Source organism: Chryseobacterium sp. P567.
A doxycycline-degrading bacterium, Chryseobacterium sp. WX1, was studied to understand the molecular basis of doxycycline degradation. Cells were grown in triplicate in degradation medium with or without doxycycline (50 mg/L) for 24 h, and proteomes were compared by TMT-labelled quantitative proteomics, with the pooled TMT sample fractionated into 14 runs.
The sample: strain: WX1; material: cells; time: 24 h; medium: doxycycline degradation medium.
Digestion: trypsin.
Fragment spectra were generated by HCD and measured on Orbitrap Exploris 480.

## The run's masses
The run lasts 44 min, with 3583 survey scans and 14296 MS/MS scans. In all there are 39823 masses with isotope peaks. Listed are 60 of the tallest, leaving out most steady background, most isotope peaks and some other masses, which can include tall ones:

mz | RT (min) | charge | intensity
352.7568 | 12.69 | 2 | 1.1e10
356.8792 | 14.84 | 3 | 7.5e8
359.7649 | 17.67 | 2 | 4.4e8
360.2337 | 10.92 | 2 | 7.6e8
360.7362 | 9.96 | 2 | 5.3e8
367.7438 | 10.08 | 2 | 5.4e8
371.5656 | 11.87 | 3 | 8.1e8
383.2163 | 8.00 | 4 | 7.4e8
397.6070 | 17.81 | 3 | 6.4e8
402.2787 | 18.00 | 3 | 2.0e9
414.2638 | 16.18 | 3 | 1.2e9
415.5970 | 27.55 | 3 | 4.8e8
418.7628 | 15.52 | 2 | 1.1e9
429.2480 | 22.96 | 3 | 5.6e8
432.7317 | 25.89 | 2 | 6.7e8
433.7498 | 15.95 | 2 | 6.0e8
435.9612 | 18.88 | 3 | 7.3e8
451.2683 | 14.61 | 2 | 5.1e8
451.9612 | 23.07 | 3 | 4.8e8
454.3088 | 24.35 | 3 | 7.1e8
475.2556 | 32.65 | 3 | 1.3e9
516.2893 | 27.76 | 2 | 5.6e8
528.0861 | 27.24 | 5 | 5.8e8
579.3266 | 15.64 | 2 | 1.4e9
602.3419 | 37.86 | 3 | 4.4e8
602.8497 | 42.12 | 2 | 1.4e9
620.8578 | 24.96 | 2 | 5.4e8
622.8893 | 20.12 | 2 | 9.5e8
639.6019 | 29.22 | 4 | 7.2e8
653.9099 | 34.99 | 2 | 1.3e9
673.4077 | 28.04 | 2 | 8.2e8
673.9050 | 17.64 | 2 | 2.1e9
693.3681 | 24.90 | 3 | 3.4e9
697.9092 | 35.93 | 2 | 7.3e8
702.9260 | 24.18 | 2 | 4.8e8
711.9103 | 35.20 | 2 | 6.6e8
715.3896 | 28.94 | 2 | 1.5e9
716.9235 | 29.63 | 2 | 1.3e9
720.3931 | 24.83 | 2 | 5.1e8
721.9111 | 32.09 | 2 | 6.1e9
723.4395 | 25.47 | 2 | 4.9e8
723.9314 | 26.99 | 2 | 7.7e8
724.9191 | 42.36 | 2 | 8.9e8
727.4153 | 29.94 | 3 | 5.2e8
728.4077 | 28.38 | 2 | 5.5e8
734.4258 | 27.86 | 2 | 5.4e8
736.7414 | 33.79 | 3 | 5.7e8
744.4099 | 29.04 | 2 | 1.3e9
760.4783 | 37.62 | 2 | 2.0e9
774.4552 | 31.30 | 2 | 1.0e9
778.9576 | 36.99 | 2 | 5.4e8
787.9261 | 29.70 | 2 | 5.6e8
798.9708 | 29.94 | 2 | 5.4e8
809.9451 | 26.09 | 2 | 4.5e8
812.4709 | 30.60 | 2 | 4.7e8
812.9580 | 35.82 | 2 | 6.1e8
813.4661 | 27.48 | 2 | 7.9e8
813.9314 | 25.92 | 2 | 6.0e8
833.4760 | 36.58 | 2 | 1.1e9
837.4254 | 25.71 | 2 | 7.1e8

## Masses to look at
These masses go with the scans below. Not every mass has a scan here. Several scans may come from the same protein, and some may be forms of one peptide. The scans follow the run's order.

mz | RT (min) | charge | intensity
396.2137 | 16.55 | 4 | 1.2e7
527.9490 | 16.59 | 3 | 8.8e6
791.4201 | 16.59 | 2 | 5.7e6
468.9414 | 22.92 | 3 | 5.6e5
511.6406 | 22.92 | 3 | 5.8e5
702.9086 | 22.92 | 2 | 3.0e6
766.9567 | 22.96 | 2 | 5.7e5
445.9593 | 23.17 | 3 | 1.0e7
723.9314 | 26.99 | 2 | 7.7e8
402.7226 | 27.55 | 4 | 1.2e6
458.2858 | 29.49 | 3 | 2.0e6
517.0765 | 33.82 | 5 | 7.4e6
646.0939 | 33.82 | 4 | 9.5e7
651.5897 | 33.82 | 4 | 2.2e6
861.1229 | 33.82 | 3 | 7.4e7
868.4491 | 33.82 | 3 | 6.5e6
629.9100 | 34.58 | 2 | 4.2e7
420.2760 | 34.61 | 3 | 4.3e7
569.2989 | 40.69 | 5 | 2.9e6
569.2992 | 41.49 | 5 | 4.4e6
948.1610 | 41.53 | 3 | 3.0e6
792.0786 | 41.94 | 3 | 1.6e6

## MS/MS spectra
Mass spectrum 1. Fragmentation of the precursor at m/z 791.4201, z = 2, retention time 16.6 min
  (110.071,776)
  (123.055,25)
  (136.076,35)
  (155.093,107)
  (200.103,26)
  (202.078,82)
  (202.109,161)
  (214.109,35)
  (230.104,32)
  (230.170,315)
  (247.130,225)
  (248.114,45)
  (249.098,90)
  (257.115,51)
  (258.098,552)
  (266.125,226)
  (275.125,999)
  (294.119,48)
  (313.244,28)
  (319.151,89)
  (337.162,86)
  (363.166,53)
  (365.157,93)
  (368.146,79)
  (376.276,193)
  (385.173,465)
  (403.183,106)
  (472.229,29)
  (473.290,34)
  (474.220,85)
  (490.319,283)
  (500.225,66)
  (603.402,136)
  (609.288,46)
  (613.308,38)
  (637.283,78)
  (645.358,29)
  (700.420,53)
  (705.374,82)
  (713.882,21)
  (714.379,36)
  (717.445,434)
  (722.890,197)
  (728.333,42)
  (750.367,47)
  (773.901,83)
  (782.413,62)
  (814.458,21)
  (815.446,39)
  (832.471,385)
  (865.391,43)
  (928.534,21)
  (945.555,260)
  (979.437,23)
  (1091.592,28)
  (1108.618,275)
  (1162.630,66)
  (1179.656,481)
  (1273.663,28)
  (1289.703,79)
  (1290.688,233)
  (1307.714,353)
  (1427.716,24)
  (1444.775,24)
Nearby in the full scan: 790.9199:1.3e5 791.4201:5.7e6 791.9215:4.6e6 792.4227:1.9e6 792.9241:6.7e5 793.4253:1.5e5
Plausible peptides:
- HHQAYIDNLNK[+229.1629] [very high, 99%]
Source protein: Superoxide dismutase (EU348_17635, A0A411DRE6, Chryseobacterium indologenes)
Peak identities:
- b2, 275.125
- immonium H, 110.071
- y8, 1179.656
- b3-H2O, 385.173
- y4, 717.445
- y5, 832.471
- y9, 1307.714
- intact tag, 230.170
- y2, 490.319
- y7, 1108.618
- y6, 945.555
- y9-NH3, 1290.688
- internal HQ, 266.125
- a2, 247.130
- y10 2+, 722.890
- y1, 376.276
- y3, 603.402
- b3, 403.183
- internal HQA, 337.162
- b4, 474.220
- y9-H2O, 1289.703
- b5, 637.283
- y8-NH3, 1162.630
- internal HQAY, 500.225
- prec-H2O 2+, 782.413
- y4-NH3, 700.420
- internal QAY, 363.166
- b2-H2O, 257.115
- b6, 750.367
- a5, 609.288
- b7, 865.391
- y5-NH3, 815.446
- y10-NH3 2+, 714.379
- immonium Y, 136.076
- y9-H2O 2+, 645.358
- y7-NH3, 1091.592
- internal QA, 200.103
- y10, 1444.775
- b8, 979.437
- y6-NH3, 928.534
- y5-H2O, 814.458
- y10-H2O 2+, 713.882

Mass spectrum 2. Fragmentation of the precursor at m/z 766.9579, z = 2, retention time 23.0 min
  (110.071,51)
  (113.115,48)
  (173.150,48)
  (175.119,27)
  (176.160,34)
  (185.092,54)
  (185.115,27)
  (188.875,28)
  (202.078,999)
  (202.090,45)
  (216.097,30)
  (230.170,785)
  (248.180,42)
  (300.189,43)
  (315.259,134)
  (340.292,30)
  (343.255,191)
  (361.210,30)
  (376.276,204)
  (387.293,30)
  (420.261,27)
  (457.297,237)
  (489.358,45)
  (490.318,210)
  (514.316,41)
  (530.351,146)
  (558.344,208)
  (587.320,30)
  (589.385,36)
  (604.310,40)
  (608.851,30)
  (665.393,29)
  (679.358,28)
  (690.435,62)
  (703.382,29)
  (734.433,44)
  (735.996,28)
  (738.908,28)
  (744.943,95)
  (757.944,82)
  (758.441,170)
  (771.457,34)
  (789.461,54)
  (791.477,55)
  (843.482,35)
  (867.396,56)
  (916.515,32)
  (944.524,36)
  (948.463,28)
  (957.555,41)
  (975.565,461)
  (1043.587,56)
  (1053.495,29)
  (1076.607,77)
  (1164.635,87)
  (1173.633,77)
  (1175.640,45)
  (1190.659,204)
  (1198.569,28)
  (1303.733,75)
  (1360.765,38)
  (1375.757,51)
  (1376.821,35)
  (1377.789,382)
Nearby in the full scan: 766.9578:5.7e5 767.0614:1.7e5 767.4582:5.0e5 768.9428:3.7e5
Plausible peptides:
- [+229.1629]-INTPSTTVNK[+229.1629] [very high, 99%]
Source protein: acetyl-CoA C-acetyltransferase (EU348_02640, A0A411DIA1, Chryseobacterium indologenes)
Peak identities:
- intact tag, 230.170
- y7, 975.565
- b2, 457.297
- y2, 490.318
- b3, 558.344
- y9, 1190.659
- y1, 376.276
- b1, 343.255
- prec-NH3 2+, 758.441
- a3, 530.351
- a1, 315.259
- prec-H2O 2+, 757.944
- y9-NH3, 1173.633
- y8, 1076.607
- y4, 690.435
- b8, 1043.587
- y5, 791.477
- internal PS, 185.092
- y7-H2O, 957.555
- y3, 589.385
- b7, 944.524
- b6, 843.482
- internal NT, 216.097
- y9-NH3 2+, 587.320

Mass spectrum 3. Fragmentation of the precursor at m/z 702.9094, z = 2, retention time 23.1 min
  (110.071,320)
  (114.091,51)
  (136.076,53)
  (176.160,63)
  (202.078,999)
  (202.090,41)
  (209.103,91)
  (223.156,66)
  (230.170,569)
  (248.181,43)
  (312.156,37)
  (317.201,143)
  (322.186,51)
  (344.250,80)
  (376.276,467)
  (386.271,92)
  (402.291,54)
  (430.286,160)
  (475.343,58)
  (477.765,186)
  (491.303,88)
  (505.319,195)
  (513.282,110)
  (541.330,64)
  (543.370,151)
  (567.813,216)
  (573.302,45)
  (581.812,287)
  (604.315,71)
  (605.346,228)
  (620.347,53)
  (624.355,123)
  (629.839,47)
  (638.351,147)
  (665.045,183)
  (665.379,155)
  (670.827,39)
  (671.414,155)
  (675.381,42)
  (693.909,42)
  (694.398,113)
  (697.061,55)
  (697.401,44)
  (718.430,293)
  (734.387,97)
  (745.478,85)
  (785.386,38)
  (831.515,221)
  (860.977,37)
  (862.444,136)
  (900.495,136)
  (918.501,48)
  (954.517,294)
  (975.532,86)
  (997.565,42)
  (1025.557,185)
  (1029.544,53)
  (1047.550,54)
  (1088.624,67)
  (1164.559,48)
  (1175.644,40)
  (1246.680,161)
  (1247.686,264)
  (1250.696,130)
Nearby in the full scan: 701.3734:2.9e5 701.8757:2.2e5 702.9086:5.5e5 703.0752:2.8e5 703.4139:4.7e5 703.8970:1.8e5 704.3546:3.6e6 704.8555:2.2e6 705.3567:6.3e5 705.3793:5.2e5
Plausible peptides:
- [+229.1629]-SLIQNDEK[+229.1629] [very high, 99%]
Source protein: Glycerol acyltransferase (EU348_12800, A0A411DNV2, Chryseobacterium indologenes)
Peak identities:
- intact tag, 230.170
- y1, 376.276
- y2, 505.319
- b2, 430.286
- b3, 543.370
- b1, 317.201
- y5, 862.444
- b6, 900.495
- prec-NH3 2+, 694.398
- y4, 734.387
- y6, 975.532
- y7, 1088.624
- a2, 402.291
- b7, 1029.544
- y3, 620.347
- prec-H2O 2+, 693.909

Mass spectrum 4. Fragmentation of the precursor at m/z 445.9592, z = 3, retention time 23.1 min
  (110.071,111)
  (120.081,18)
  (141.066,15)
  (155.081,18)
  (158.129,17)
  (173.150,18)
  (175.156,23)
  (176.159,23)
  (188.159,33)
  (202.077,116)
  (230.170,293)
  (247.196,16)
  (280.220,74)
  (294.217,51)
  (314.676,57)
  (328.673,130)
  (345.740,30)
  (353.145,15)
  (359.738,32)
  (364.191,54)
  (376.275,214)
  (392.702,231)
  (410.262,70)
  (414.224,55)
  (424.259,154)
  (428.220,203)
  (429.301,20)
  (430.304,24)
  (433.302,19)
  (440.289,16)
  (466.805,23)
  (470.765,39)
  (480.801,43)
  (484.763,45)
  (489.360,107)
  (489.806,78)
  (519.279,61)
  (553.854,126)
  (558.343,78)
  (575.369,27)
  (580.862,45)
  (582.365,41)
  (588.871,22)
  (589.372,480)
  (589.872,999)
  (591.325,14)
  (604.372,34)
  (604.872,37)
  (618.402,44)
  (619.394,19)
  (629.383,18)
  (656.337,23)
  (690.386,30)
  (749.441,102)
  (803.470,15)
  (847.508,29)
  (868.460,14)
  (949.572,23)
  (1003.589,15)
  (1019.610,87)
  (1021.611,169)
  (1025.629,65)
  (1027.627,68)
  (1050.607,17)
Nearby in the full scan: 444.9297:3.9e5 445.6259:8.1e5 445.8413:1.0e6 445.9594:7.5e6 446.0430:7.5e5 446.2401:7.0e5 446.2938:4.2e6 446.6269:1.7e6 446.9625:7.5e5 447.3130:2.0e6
Plausible peptides:
- K[+229.1629]RDAFIK[+229.1629] [very low, 15%]
- [+229.1629]-KRDAFIK[+229.1629] [very low, 10%]
Source protein: a variant or close relative of Glycerol acyltransferase (EU348_12800, A0A411DNV2, Chryseobacterium indologenes), if the peptide is right
Peak identities for the leading candidate:
- y1, 376.275
- b5 2+, 424.259
- y2, 489.360
- y6 2+, 489.806
- b6 2+, 480.801
- b5, 847.508
- y3-NH3, 619.394
- immonium F, 120.081
- prec-NH3 3+, 440.289

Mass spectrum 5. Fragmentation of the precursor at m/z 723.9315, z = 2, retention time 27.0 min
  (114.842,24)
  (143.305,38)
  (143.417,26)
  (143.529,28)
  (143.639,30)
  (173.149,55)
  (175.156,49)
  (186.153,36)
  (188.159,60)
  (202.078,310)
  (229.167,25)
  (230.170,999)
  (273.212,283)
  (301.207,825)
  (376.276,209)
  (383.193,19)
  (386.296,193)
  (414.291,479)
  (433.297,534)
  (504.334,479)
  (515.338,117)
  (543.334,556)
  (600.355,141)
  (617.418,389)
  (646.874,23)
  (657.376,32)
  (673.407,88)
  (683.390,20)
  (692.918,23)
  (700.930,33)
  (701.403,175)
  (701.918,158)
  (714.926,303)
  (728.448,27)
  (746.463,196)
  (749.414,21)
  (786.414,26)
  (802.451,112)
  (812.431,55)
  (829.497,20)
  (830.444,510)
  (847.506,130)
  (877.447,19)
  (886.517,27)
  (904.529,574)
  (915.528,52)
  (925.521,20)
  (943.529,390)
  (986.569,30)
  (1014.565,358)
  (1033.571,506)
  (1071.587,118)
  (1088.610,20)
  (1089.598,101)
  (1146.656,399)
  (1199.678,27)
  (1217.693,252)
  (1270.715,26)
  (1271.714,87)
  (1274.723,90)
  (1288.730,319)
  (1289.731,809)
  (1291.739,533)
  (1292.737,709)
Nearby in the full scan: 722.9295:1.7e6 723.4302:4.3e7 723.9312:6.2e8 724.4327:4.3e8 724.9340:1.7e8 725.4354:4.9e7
Plausible peptides:
- [+229.1629]-AIEGTELAGK[+229.1629] [very high, 99%]
Source protein: Superoxide dismutase (EU348_17635, A0A411DRE6, Chryseobacterium indologenes)
Peak identities:
- intact tag, 230.170
- b1, 301.207
- y7, 904.529
- b3, 543.334
- y2, 433.297
- b6, 830.444
- y8, 1033.571
- b2, 414.291
- y3, 504.334
- y9, 1146.656
- b7, 943.529
- y4, 617.418
- b8, 1014.565
- prec-H2O 2+, 714.926
- a1, 273.212
- y1, 376.276
- y5, 746.463
- a2, 386.296
- b5, 701.403
- b4, 600.355
- y6, 847.506
- b9, 1071.587
- a3, 515.338
- a6, 802.451
- a5, 673.407
- b6-H2O, 812.431
- a7, 915.528
- a8, 986.569
- y5-H2O, 728.448
- y7-H2O, 886.517
- b7-H2O, 925.521
- y6-H2O, 829.497
- b5-H2O, 683.390

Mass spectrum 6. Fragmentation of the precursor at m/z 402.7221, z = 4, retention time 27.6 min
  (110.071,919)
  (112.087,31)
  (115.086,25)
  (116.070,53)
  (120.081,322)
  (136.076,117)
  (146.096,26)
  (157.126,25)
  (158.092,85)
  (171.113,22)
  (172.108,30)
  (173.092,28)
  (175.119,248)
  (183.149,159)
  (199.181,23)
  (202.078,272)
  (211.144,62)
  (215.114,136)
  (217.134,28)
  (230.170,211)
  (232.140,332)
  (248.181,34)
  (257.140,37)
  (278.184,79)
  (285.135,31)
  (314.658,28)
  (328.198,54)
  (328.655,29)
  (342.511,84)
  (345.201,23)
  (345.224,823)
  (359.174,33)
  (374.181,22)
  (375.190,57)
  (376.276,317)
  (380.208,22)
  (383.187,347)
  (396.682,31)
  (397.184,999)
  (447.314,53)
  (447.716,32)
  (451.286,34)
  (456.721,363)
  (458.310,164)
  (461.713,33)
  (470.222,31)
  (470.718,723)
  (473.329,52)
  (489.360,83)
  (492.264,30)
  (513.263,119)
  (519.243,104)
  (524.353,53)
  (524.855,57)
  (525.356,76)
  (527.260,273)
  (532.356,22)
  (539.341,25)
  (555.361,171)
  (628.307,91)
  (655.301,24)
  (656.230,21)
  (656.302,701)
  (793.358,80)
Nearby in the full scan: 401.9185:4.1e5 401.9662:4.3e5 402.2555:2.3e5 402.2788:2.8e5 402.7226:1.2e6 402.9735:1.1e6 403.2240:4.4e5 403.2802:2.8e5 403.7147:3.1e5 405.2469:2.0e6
Plausible peptides:
- [+229.1629]-C[+57.0215]EHHFLPIIGR [very high, 99%]
Source protein: GTP cyclohydrolase 1 (folE, A0A0N0IVD2, Chryseobacterium indologenes)
Peak identities:
- b4 2+, 397.184
- immonium H, 110.071
- y3, 345.224
- b5 2+, 470.718
- b3, 656.302
- y2, 232.140
- immonium F, 120.081
- b6 2+, 527.260
- y1, 175.119
- intact tag, 230.170
- y5, 555.361
- y4, 458.310
- internal LP-CO, 183.149
- y2-NH3, 215.114
- b2, 519.243
- a3, 628.307
- y1-NH3, 158.092
- b4, 793.358
- y5 2+, 278.184
- internal LP, 211.144
- y3-NH3, 328.198
- internal HF-CO, 257.140
- b5-H2O 2+, 461.713
- immonium R-NH3, 112.087
- internal HF, 285.135
- b3 2+, 328.655
- internal IG, 171.113

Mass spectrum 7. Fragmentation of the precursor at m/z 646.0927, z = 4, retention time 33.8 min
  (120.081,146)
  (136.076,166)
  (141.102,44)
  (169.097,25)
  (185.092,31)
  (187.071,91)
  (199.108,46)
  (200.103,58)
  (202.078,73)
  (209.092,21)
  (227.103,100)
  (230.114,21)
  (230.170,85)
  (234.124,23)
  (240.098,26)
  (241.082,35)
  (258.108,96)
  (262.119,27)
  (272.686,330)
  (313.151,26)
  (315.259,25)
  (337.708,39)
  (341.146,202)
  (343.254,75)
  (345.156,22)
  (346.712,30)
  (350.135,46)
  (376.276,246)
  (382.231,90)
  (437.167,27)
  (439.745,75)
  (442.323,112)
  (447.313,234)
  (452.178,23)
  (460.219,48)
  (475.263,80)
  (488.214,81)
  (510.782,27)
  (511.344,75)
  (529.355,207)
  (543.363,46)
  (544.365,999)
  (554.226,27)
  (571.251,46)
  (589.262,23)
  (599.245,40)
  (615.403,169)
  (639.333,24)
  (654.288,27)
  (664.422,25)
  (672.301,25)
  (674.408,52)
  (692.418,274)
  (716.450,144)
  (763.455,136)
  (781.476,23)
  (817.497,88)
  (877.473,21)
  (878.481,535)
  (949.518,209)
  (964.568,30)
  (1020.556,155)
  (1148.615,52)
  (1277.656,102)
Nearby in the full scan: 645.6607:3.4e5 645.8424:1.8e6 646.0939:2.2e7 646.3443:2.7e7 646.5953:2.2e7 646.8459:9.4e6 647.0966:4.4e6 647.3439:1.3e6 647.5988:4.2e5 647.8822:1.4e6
Plausible peptides:
- [+229.1629]-IVSYADAAQEPENFTTAPAK[+229.1629] [very high, 99%]
Source protein: acetyl-CoA C-acetyltransferase (EU348_02640, A0A411DIA1, Chryseobacterium indologenes)
Peak identities:
- y3, 544.365
- b6, 878.481
- y3 2+, 272.686
- b4, 692.418
- y1, 376.276
- y2, 447.313
- b7, 949.518
- b3, 529.355
- internal PEN, 341.146
- y4, 615.403
- immonium Y, 136.076
- b8, 1020.556
- immonium F, 120.081
- y5, 716.450
- b5, 763.455
- b2, 442.323
- b10, 1277.656
- internal EP, 227.103
- internal QE, 258.108
- internal AD, 187.071
- y6, 817.497
- intact tag, 230.170
- internal PENF, 488.214
- b3-H2O, 511.344
- b1, 343.254
- internal AQ, 200.103
- b4-H2O, 674.408
- b9, 1148.615
- internal EP-CO, 199.108
- internal YAD, 350.135
- internal AP-CO, 141.102
- y7, 964.568
- internal SYAD, 437.167
- internal NF, 262.119
- internal QE-H2O, 240.098
- a1, 315.259
- a4, 664.422
- internal AP, 169.097
- internal NF-CO, 234.124
- internal PENFT, 589.262
- internal EP-H2O, 209.092
- internal QE-CO, 230.114

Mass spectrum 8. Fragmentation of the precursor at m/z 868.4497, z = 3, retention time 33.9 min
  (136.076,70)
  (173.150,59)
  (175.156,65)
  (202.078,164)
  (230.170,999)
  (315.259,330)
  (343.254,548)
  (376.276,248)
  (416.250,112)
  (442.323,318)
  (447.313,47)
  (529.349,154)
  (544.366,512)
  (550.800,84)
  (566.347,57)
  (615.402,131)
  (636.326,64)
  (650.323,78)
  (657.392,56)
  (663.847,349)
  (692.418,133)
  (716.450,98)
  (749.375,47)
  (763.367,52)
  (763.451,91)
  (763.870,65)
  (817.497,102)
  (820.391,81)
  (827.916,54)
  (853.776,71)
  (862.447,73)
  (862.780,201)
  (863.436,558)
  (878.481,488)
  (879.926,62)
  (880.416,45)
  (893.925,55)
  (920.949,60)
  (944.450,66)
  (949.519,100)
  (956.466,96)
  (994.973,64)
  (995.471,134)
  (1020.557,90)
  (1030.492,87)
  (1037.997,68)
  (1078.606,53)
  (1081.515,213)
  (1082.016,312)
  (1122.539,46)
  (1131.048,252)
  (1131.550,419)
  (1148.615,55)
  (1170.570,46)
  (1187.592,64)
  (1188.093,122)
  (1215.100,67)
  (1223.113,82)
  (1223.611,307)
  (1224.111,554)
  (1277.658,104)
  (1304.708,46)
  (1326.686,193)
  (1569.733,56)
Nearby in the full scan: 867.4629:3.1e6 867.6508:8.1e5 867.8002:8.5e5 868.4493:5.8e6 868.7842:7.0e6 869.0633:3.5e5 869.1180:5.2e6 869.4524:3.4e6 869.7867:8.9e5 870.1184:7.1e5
Relative to scan 7, the neutral mass is about 21.99 Da heavier. Recurring here: that scan's b9, b10, y1, y2, y3, y4, y5 and y6.
Plausible peptides:
- [+229.1629]-IVSYADAAQEPENFTTAPAK[+229.1629] with a sodium ion in place of a proton (+21.982 Da); the site is not settled [high, 90%]
Source protein: acetyl-CoA C-acetyltransferase (EU348_02640, A0A411DIA1, Chryseobacterium indologenes)
Peak identities:
- intact tag, 230.170
- y14 2+, 863.436
- b1, 343.254
- y3, 544.366
- b6, 878.481
- y19 2+ M+1, 1131.550
- y10 2+, 663.847
- a1, 315.259
- b2, 442.323
- y18 2+ M+1, 1082.016
- y19 2+, 1131.048
- y1, 376.276
- y18 2+, 1081.515
- prec-NH3 3+, 862.780
- y10, 1326.686
- b3, 529.349
- b4, 692.418
- y4, 615.402
- b10, 1277.658
- y6, 817.497
- b7, 949.519
- y5, 716.450
- y16 2+, 956.466
- b5, 763.451
- b8, 1020.557
- prec-H2O 3+, 862.447
- immonium Y, 136.076
- y17 2+, 1037.997
- y15 2+, 920.949
- b9, 1148.615
- y13 2+, 827.916
- y8, 1078.606
- y2, 447.313
- y19-NH3 2+, 1122.539

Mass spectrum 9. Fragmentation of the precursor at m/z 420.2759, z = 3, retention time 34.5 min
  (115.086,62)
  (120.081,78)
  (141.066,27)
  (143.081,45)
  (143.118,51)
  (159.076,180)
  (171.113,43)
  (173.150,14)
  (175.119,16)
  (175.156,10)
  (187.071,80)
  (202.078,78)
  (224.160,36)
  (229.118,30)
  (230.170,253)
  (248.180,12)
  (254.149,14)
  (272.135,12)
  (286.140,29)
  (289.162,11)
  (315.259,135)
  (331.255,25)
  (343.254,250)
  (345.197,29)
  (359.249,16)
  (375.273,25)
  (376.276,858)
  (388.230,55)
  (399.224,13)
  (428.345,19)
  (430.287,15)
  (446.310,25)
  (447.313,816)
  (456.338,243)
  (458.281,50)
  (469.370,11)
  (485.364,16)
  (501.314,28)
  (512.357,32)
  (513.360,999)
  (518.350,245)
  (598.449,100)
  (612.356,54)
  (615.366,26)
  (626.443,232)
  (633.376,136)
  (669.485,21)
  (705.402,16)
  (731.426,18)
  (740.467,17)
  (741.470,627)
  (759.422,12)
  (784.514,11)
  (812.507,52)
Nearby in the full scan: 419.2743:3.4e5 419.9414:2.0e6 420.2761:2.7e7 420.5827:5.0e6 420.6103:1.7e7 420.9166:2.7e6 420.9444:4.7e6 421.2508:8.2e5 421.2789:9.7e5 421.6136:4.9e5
Plausible peptides:
- [+229.1629]-ILGLDAAK[+229.1629] [very high, 99%]
Source protein: acetyl-CoA C-acetyltransferase (EU348_02640, A0A411DIA1, Chryseobacterium indologenes)
Peak identities:
- b3, 513.360
- y1, 376.276
- y2, 447.313
- b5, 741.470
- intact tag, 230.170
- b1, 343.254
- y3, 518.350
- b2, 456.338
- b4, 626.443
- internal DA-CO, 159.076
- y4, 633.376
- a1, 315.259
- a4, 598.449
- internal DA, 187.071
- internal AA-CO, 115.086
- b6, 812.507
- internal LG-CO, 143.118
- internal AA, 143.081
- internal LG, 171.113
- y2 2+, 224.160
- internal LD, 229.118
- internal GLD, 286.140
- y4-H2O, 615.366
- a2, 428.345
- y1-NH3, 359.249
- a3, 485.364
- y2-NH3, 430.287
- internal LGLD, 399.224
- a6, 784.514

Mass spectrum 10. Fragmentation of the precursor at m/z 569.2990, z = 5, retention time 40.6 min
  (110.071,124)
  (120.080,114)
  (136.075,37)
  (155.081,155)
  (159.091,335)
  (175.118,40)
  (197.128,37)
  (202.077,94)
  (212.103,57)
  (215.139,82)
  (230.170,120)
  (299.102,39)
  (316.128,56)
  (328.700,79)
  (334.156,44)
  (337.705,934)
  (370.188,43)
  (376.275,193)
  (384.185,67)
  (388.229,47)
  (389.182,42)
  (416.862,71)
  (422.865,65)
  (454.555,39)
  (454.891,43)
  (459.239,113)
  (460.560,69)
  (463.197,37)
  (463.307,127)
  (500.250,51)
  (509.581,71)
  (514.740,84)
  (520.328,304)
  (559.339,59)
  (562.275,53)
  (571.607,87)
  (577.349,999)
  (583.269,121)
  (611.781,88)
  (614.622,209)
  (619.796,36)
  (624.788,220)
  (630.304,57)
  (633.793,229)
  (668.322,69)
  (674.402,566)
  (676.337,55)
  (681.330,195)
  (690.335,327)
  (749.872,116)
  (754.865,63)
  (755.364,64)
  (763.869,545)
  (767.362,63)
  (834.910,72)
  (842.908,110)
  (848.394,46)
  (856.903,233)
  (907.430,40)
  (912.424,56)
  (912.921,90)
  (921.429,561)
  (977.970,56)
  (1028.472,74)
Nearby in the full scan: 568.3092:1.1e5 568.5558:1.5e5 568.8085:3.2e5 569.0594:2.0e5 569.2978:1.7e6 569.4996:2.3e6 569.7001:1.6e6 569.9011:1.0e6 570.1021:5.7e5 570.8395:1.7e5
Plausible peptides:
- [+229.1629]-NN[+0.9840]GGGHFNHTLFWEILTPGGSK[+229.1629] [moderate, 80%]
- [+229.1629]-N[+0.9840]NGGGHFNHTLFWEILTPGGSK[+229.1629] [very low, 20%]
Source protein: a variant or close relative of Superoxide dismutase (EU348_17635, A0A411DRE6, Chryseobacterium indologenes)
Peak identities for the leading candidate:
- y4, 577.349
- y5 2+, 337.705
- y5, 674.402
- b14 2+, 921.429
- b12 2+, 763.869
- immonium W, 159.091
- b11 2+, 690.335
- y3, 520.328
- b13 2+, 856.903
- b10 2+, 633.793
- b10-H2O 2+, 624.788
- b14 3+, 614.622
- b11-H2O 2+, 681.330
- y1, 376.275
- internal PG, 155.081
- y2, 463.307
- immonium H, 110.071
- b9 2+, 583.269
- intact tag, 230.170
- immonium F, 120.080
- b2, 459.239
- b14-NH3 2+, 912.921
- b13 3+, 571.607
- b8 2+, 514.740
- internal TL, 215.139
- y5-H2O 2+, 328.700
- b8, 1028.472
- b12 3+, 509.581
- b11 3+, 460.560
- b6 2+, 384.185
- b10 3+, 422.865
- b12-H2O 2+ M+1, 755.364
- b12-H2O 2+, 754.865
- b6, 767.362
- y4-H2O, 559.339
- b5, 630.304
- internal PGG, 212.103
- internal WE, 316.128
- b14-H2O 2+, 912.424
- b15 2+, 977.970
- y6 2+, 388.229
- b13-NH3 2+, 848.394
- internal FW, 334.156
- b9 3+, 389.182
- internal TL-H2O, 197.128
- internal FWE, 463.197

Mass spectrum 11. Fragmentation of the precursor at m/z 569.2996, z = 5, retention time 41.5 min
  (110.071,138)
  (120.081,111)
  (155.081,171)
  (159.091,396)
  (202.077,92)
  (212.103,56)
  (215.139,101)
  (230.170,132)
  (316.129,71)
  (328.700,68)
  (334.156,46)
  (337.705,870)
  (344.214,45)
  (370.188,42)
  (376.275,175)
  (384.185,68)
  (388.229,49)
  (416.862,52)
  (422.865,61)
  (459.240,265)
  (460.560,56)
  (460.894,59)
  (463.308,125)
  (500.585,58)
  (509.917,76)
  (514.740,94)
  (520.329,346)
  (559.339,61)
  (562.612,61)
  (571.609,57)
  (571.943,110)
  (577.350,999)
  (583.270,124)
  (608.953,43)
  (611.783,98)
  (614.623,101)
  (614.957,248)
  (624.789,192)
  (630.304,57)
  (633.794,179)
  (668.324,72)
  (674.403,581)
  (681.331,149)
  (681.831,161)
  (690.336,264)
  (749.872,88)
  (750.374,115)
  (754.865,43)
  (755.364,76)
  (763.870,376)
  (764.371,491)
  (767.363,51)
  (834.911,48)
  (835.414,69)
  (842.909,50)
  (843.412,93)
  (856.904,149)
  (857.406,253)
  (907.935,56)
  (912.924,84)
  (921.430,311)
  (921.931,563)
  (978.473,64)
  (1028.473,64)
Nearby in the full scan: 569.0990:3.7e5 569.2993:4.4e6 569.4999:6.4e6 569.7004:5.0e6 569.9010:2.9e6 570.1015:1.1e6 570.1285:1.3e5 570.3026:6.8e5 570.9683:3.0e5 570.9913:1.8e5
Plausible peptides:
- [+229.1629]-NN[+0.9840]GGGHFNHTLFWEILTPGGSK[+229.1629] [high, 95%]
Source protein: a variant or close relative of Superoxide dismutase (EU348_17635, A0A411DRE6, Chryseobacterium indologenes)
Peak identities:
- y4, 577.350
- y5 2+, 337.705
- y5, 674.403
- b14 2+ M+1, 921.931
- b12 2+ M+1, 764.371
- immonium W, 159.091
- b12 2+, 763.870
- y3, 520.329
- b14 2+, 921.430
- b2, 459.240
- b11 2+, 690.336
- b13 2+ M+1, 857.406
- b10-H2O 2+, 624.789
- b10 2+, 633.794
- y1, 376.275
- internal PG, 155.081
- b11-H2O 2+ M+1, 681.831
- b13 2+, 856.904
- b11-H2O 2+, 681.331
- immonium H, 110.071
- intact tag, 230.170
- y2, 463.308
- b9 2+, 583.270
- immonium F, 120.081
- b13 3+ M+1, 571.943
- internal TL, 215.139
- b14 3+, 614.623
- b8 2+, 514.740
- b14-NH3 2+, 912.924
- b12-NH3 2+, 755.364
- internal WE, 316.129
- b6 2+, 384.185
- y5-H2O 2+, 328.700
- b8, 1028.473
- y4-H2O, 559.339
- b10 3+, 422.865
- b11 3+ M+1, 460.894
- b5, 630.304
- b13 3+, 571.609
- internal PGG, 212.103
- b11 3+, 460.560
- b6, 767.363
- y6 2+, 388.229
- internal FW, 334.156
- b1, 344.214
- b12-H2O 2+, 754.865

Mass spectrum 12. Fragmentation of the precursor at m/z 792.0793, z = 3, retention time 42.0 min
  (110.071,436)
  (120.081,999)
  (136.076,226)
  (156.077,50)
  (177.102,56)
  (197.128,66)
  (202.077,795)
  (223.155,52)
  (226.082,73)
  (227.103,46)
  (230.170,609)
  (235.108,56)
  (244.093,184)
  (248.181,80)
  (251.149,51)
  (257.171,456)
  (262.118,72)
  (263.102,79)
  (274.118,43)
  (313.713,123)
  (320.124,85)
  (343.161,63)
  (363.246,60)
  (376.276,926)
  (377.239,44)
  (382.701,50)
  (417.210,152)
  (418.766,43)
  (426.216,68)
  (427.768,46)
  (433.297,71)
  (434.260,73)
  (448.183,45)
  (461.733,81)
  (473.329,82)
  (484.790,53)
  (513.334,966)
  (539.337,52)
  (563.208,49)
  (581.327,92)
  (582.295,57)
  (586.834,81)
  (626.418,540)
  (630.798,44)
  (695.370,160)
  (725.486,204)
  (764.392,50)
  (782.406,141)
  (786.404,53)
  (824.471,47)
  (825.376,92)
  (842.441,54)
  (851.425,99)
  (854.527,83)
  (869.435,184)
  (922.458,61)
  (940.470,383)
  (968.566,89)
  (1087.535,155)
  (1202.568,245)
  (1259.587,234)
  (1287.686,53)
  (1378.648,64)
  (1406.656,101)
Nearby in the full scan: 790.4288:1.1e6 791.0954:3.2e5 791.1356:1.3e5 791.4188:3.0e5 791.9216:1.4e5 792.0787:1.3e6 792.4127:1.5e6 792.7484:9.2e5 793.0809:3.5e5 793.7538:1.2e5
Plausible peptides:
- [+229.1629]-FGFNSSAFDGFNEVLHK[+229.1629] [very high, 99%]
Source protein: Glycerol acyltransferase (EU348_12800, A0A411DNV2, Chryseobacterium indologenes)
Peak identities:
- immonium F, 120.081
- y2, 513.334
- y1, 376.276
- intact tag, 230.170
- y3, 626.418
- y2 2+, 257.171
- immonium H, 110.071
- b7, 940.470
- b9, 1202.568
- b10, 1259.587
- y4, 725.486
- internal NE, 244.093
- b6, 869.435
- b4, 695.370
- b8, 1087.535
- b5, 782.406
- y3 2+, 313.713
- b11, 1406.656
- b6-H2O, 851.425
- b3, 581.327
- y6, 968.566
- internal FDG, 320.124
- y5, 854.527
- y8 2+, 586.834
- internal FD, 263.102
- internal NE-H2O, 226.082
- b2, 434.260
- internal FN, 262.118
- internal NEV, 343.161
- b7-H2O, 922.458
- y4 2+, 363.246
- internal FD-CO, 235.108
- y9, 1287.686
- prec-NH3 3+, 786.404
- y6 2+, 484.790
- internal LH-CO, 223.155
- internal LH, 251.149
- b5-H2O, 764.392
- y5 2+, 427.768
- internal GFNE, 448.183
- b1, 377.239
- y5-H2O 2+, 418.766

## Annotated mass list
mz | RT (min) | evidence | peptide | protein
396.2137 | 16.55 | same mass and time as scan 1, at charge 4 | HHQAYIDNLNK[+229.1629] | Superoxide dismutase (A0A411DRE6)
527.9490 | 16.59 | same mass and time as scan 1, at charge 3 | HHQAYIDNLNK[+229.1629] | Superoxide dismutase (A0A411DRE6)
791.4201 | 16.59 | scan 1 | HHQAYIDNLNK[+229.1629] | Superoxide dismutase (A0A411DRE6)
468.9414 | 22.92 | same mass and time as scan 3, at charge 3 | [+229.1629]-SLIQNDEK[+229.1629] | Glycerol acyltransferase (A0A411DNV2)
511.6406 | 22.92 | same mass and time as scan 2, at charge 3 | [+229.1629]-INTPSTTVNK[+229.1629] | acetyl-CoA C-acetyltransferase (A0A411DIA1)
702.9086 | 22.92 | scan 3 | [+229.1629]-SLIQNDEK[+229.1629] | Glycerol acyltransferase (A0A411DNV2)
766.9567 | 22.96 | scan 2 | [+229.1629]-INTPSTTVNK[+229.1629] | acetyl-CoA C-acetyltransferase (A0A411DIA1)
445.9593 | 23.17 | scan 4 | K[+229.1629]RDAFIK[+229.1629] (only a guess) | a variant or close relative of Glycerol acyltransferase (A0A411DNV2), if the peptide is right
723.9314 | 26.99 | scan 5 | [+229.1629]-AIEGTELAGK[+229.1629] | Superoxide dismutase (A0A411DRE6)
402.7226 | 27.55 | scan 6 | [+229.1629]-C[+57.0215]EHHFLPIIGR | folE
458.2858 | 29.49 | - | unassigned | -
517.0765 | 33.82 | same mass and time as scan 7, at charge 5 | [+229.1629]-IVSYADAAQEPENFTTAPAK[+229.1629] | acetyl-CoA C-acetyltransferase (A0A411DIA1)
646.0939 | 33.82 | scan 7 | [+229.1629]-IVSYADAAQEPENFTTAPAK[+229.1629] | acetyl-CoA C-acetyltransferase (A0A411DIA1)
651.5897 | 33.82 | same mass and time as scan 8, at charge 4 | [+229.1629]-IVSYADAAQEPENFTTAPAK[+229.1629] + a sodium ion in place of a proton (+21.982 Da) (site open) | acetyl-CoA C-acetyltransferase (A0A411DIA1)
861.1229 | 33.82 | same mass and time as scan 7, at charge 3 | [+229.1629]-IVSYADAAQEPENFTTAPAK[+229.1629] | acetyl-CoA C-acetyltransferase (A0A411DIA1)
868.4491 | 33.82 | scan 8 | [+229.1629]-IVSYADAAQEPENFTTAPAK[+229.1629] plus a sodium ion in place of a proton (+21.982 Da), site not determined | acetyl-CoA C-acetyltransferase (A0A411DIA1)
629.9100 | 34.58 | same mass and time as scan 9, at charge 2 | [+229.1629]-ILGLDAAK[+229.1629] | acetyl-CoA C-acetyltransferase (A0A411DIA1)
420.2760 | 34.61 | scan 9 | [+229.1629]-ILGLDAAK[+229.1629] | acetyl-CoA C-acetyltransferase (A0A411DIA1)
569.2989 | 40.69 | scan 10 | [+229.1629]-NN[+0.9840]GGGHFNHTLFWEILTPGGSK[+229.1629] (site uncertain) | a variant or close relative of Superoxide dismutase (A0A411DRE6)
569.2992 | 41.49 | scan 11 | [+229.1629]-NN[+0.9840]GGGHFNHTLFWEILTPGGSK[+229.1629] | a variant or close relative of Superoxide dismutase (A0A411DRE6)
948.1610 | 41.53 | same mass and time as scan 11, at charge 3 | [+229.1629]-NN[+0.9840]GGGHFNHTLFWEILTPGGSK[+229.1629] | a variant or close relative of Superoxide dismutase (A0A411DRE6)
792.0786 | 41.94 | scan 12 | [+229.1629]-FGFNSSAFDGFNEVLHK[+229.1629] | Glycerol acyltransferase (A0A411DNV2)

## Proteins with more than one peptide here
- Scans 1, 5, 10 and 11: 3 peptides of Superoxide dismutase (EU348_17635, A0A411DRE6, Chryseobacterium indologenes) or of its close relatives.
- Scans 2, 7, 8 and 9: 3 peptides of acetyl-CoA C-acetyltransferase (EU348_02640, A0A411DIA1, Chryseobacterium indologenes). These scans cover residues 77-86, 275-294 and 329-336 of its 392 residues.
- Scans 3 and 12: 2 peptides of Glycerol acyltransferase (EU348_12800, A0A411DNV2, Chryseobacterium indologenes). These scans cover residues 567-583 and 1130-1137 of its 1217 residues. Scan 4 may belong here too.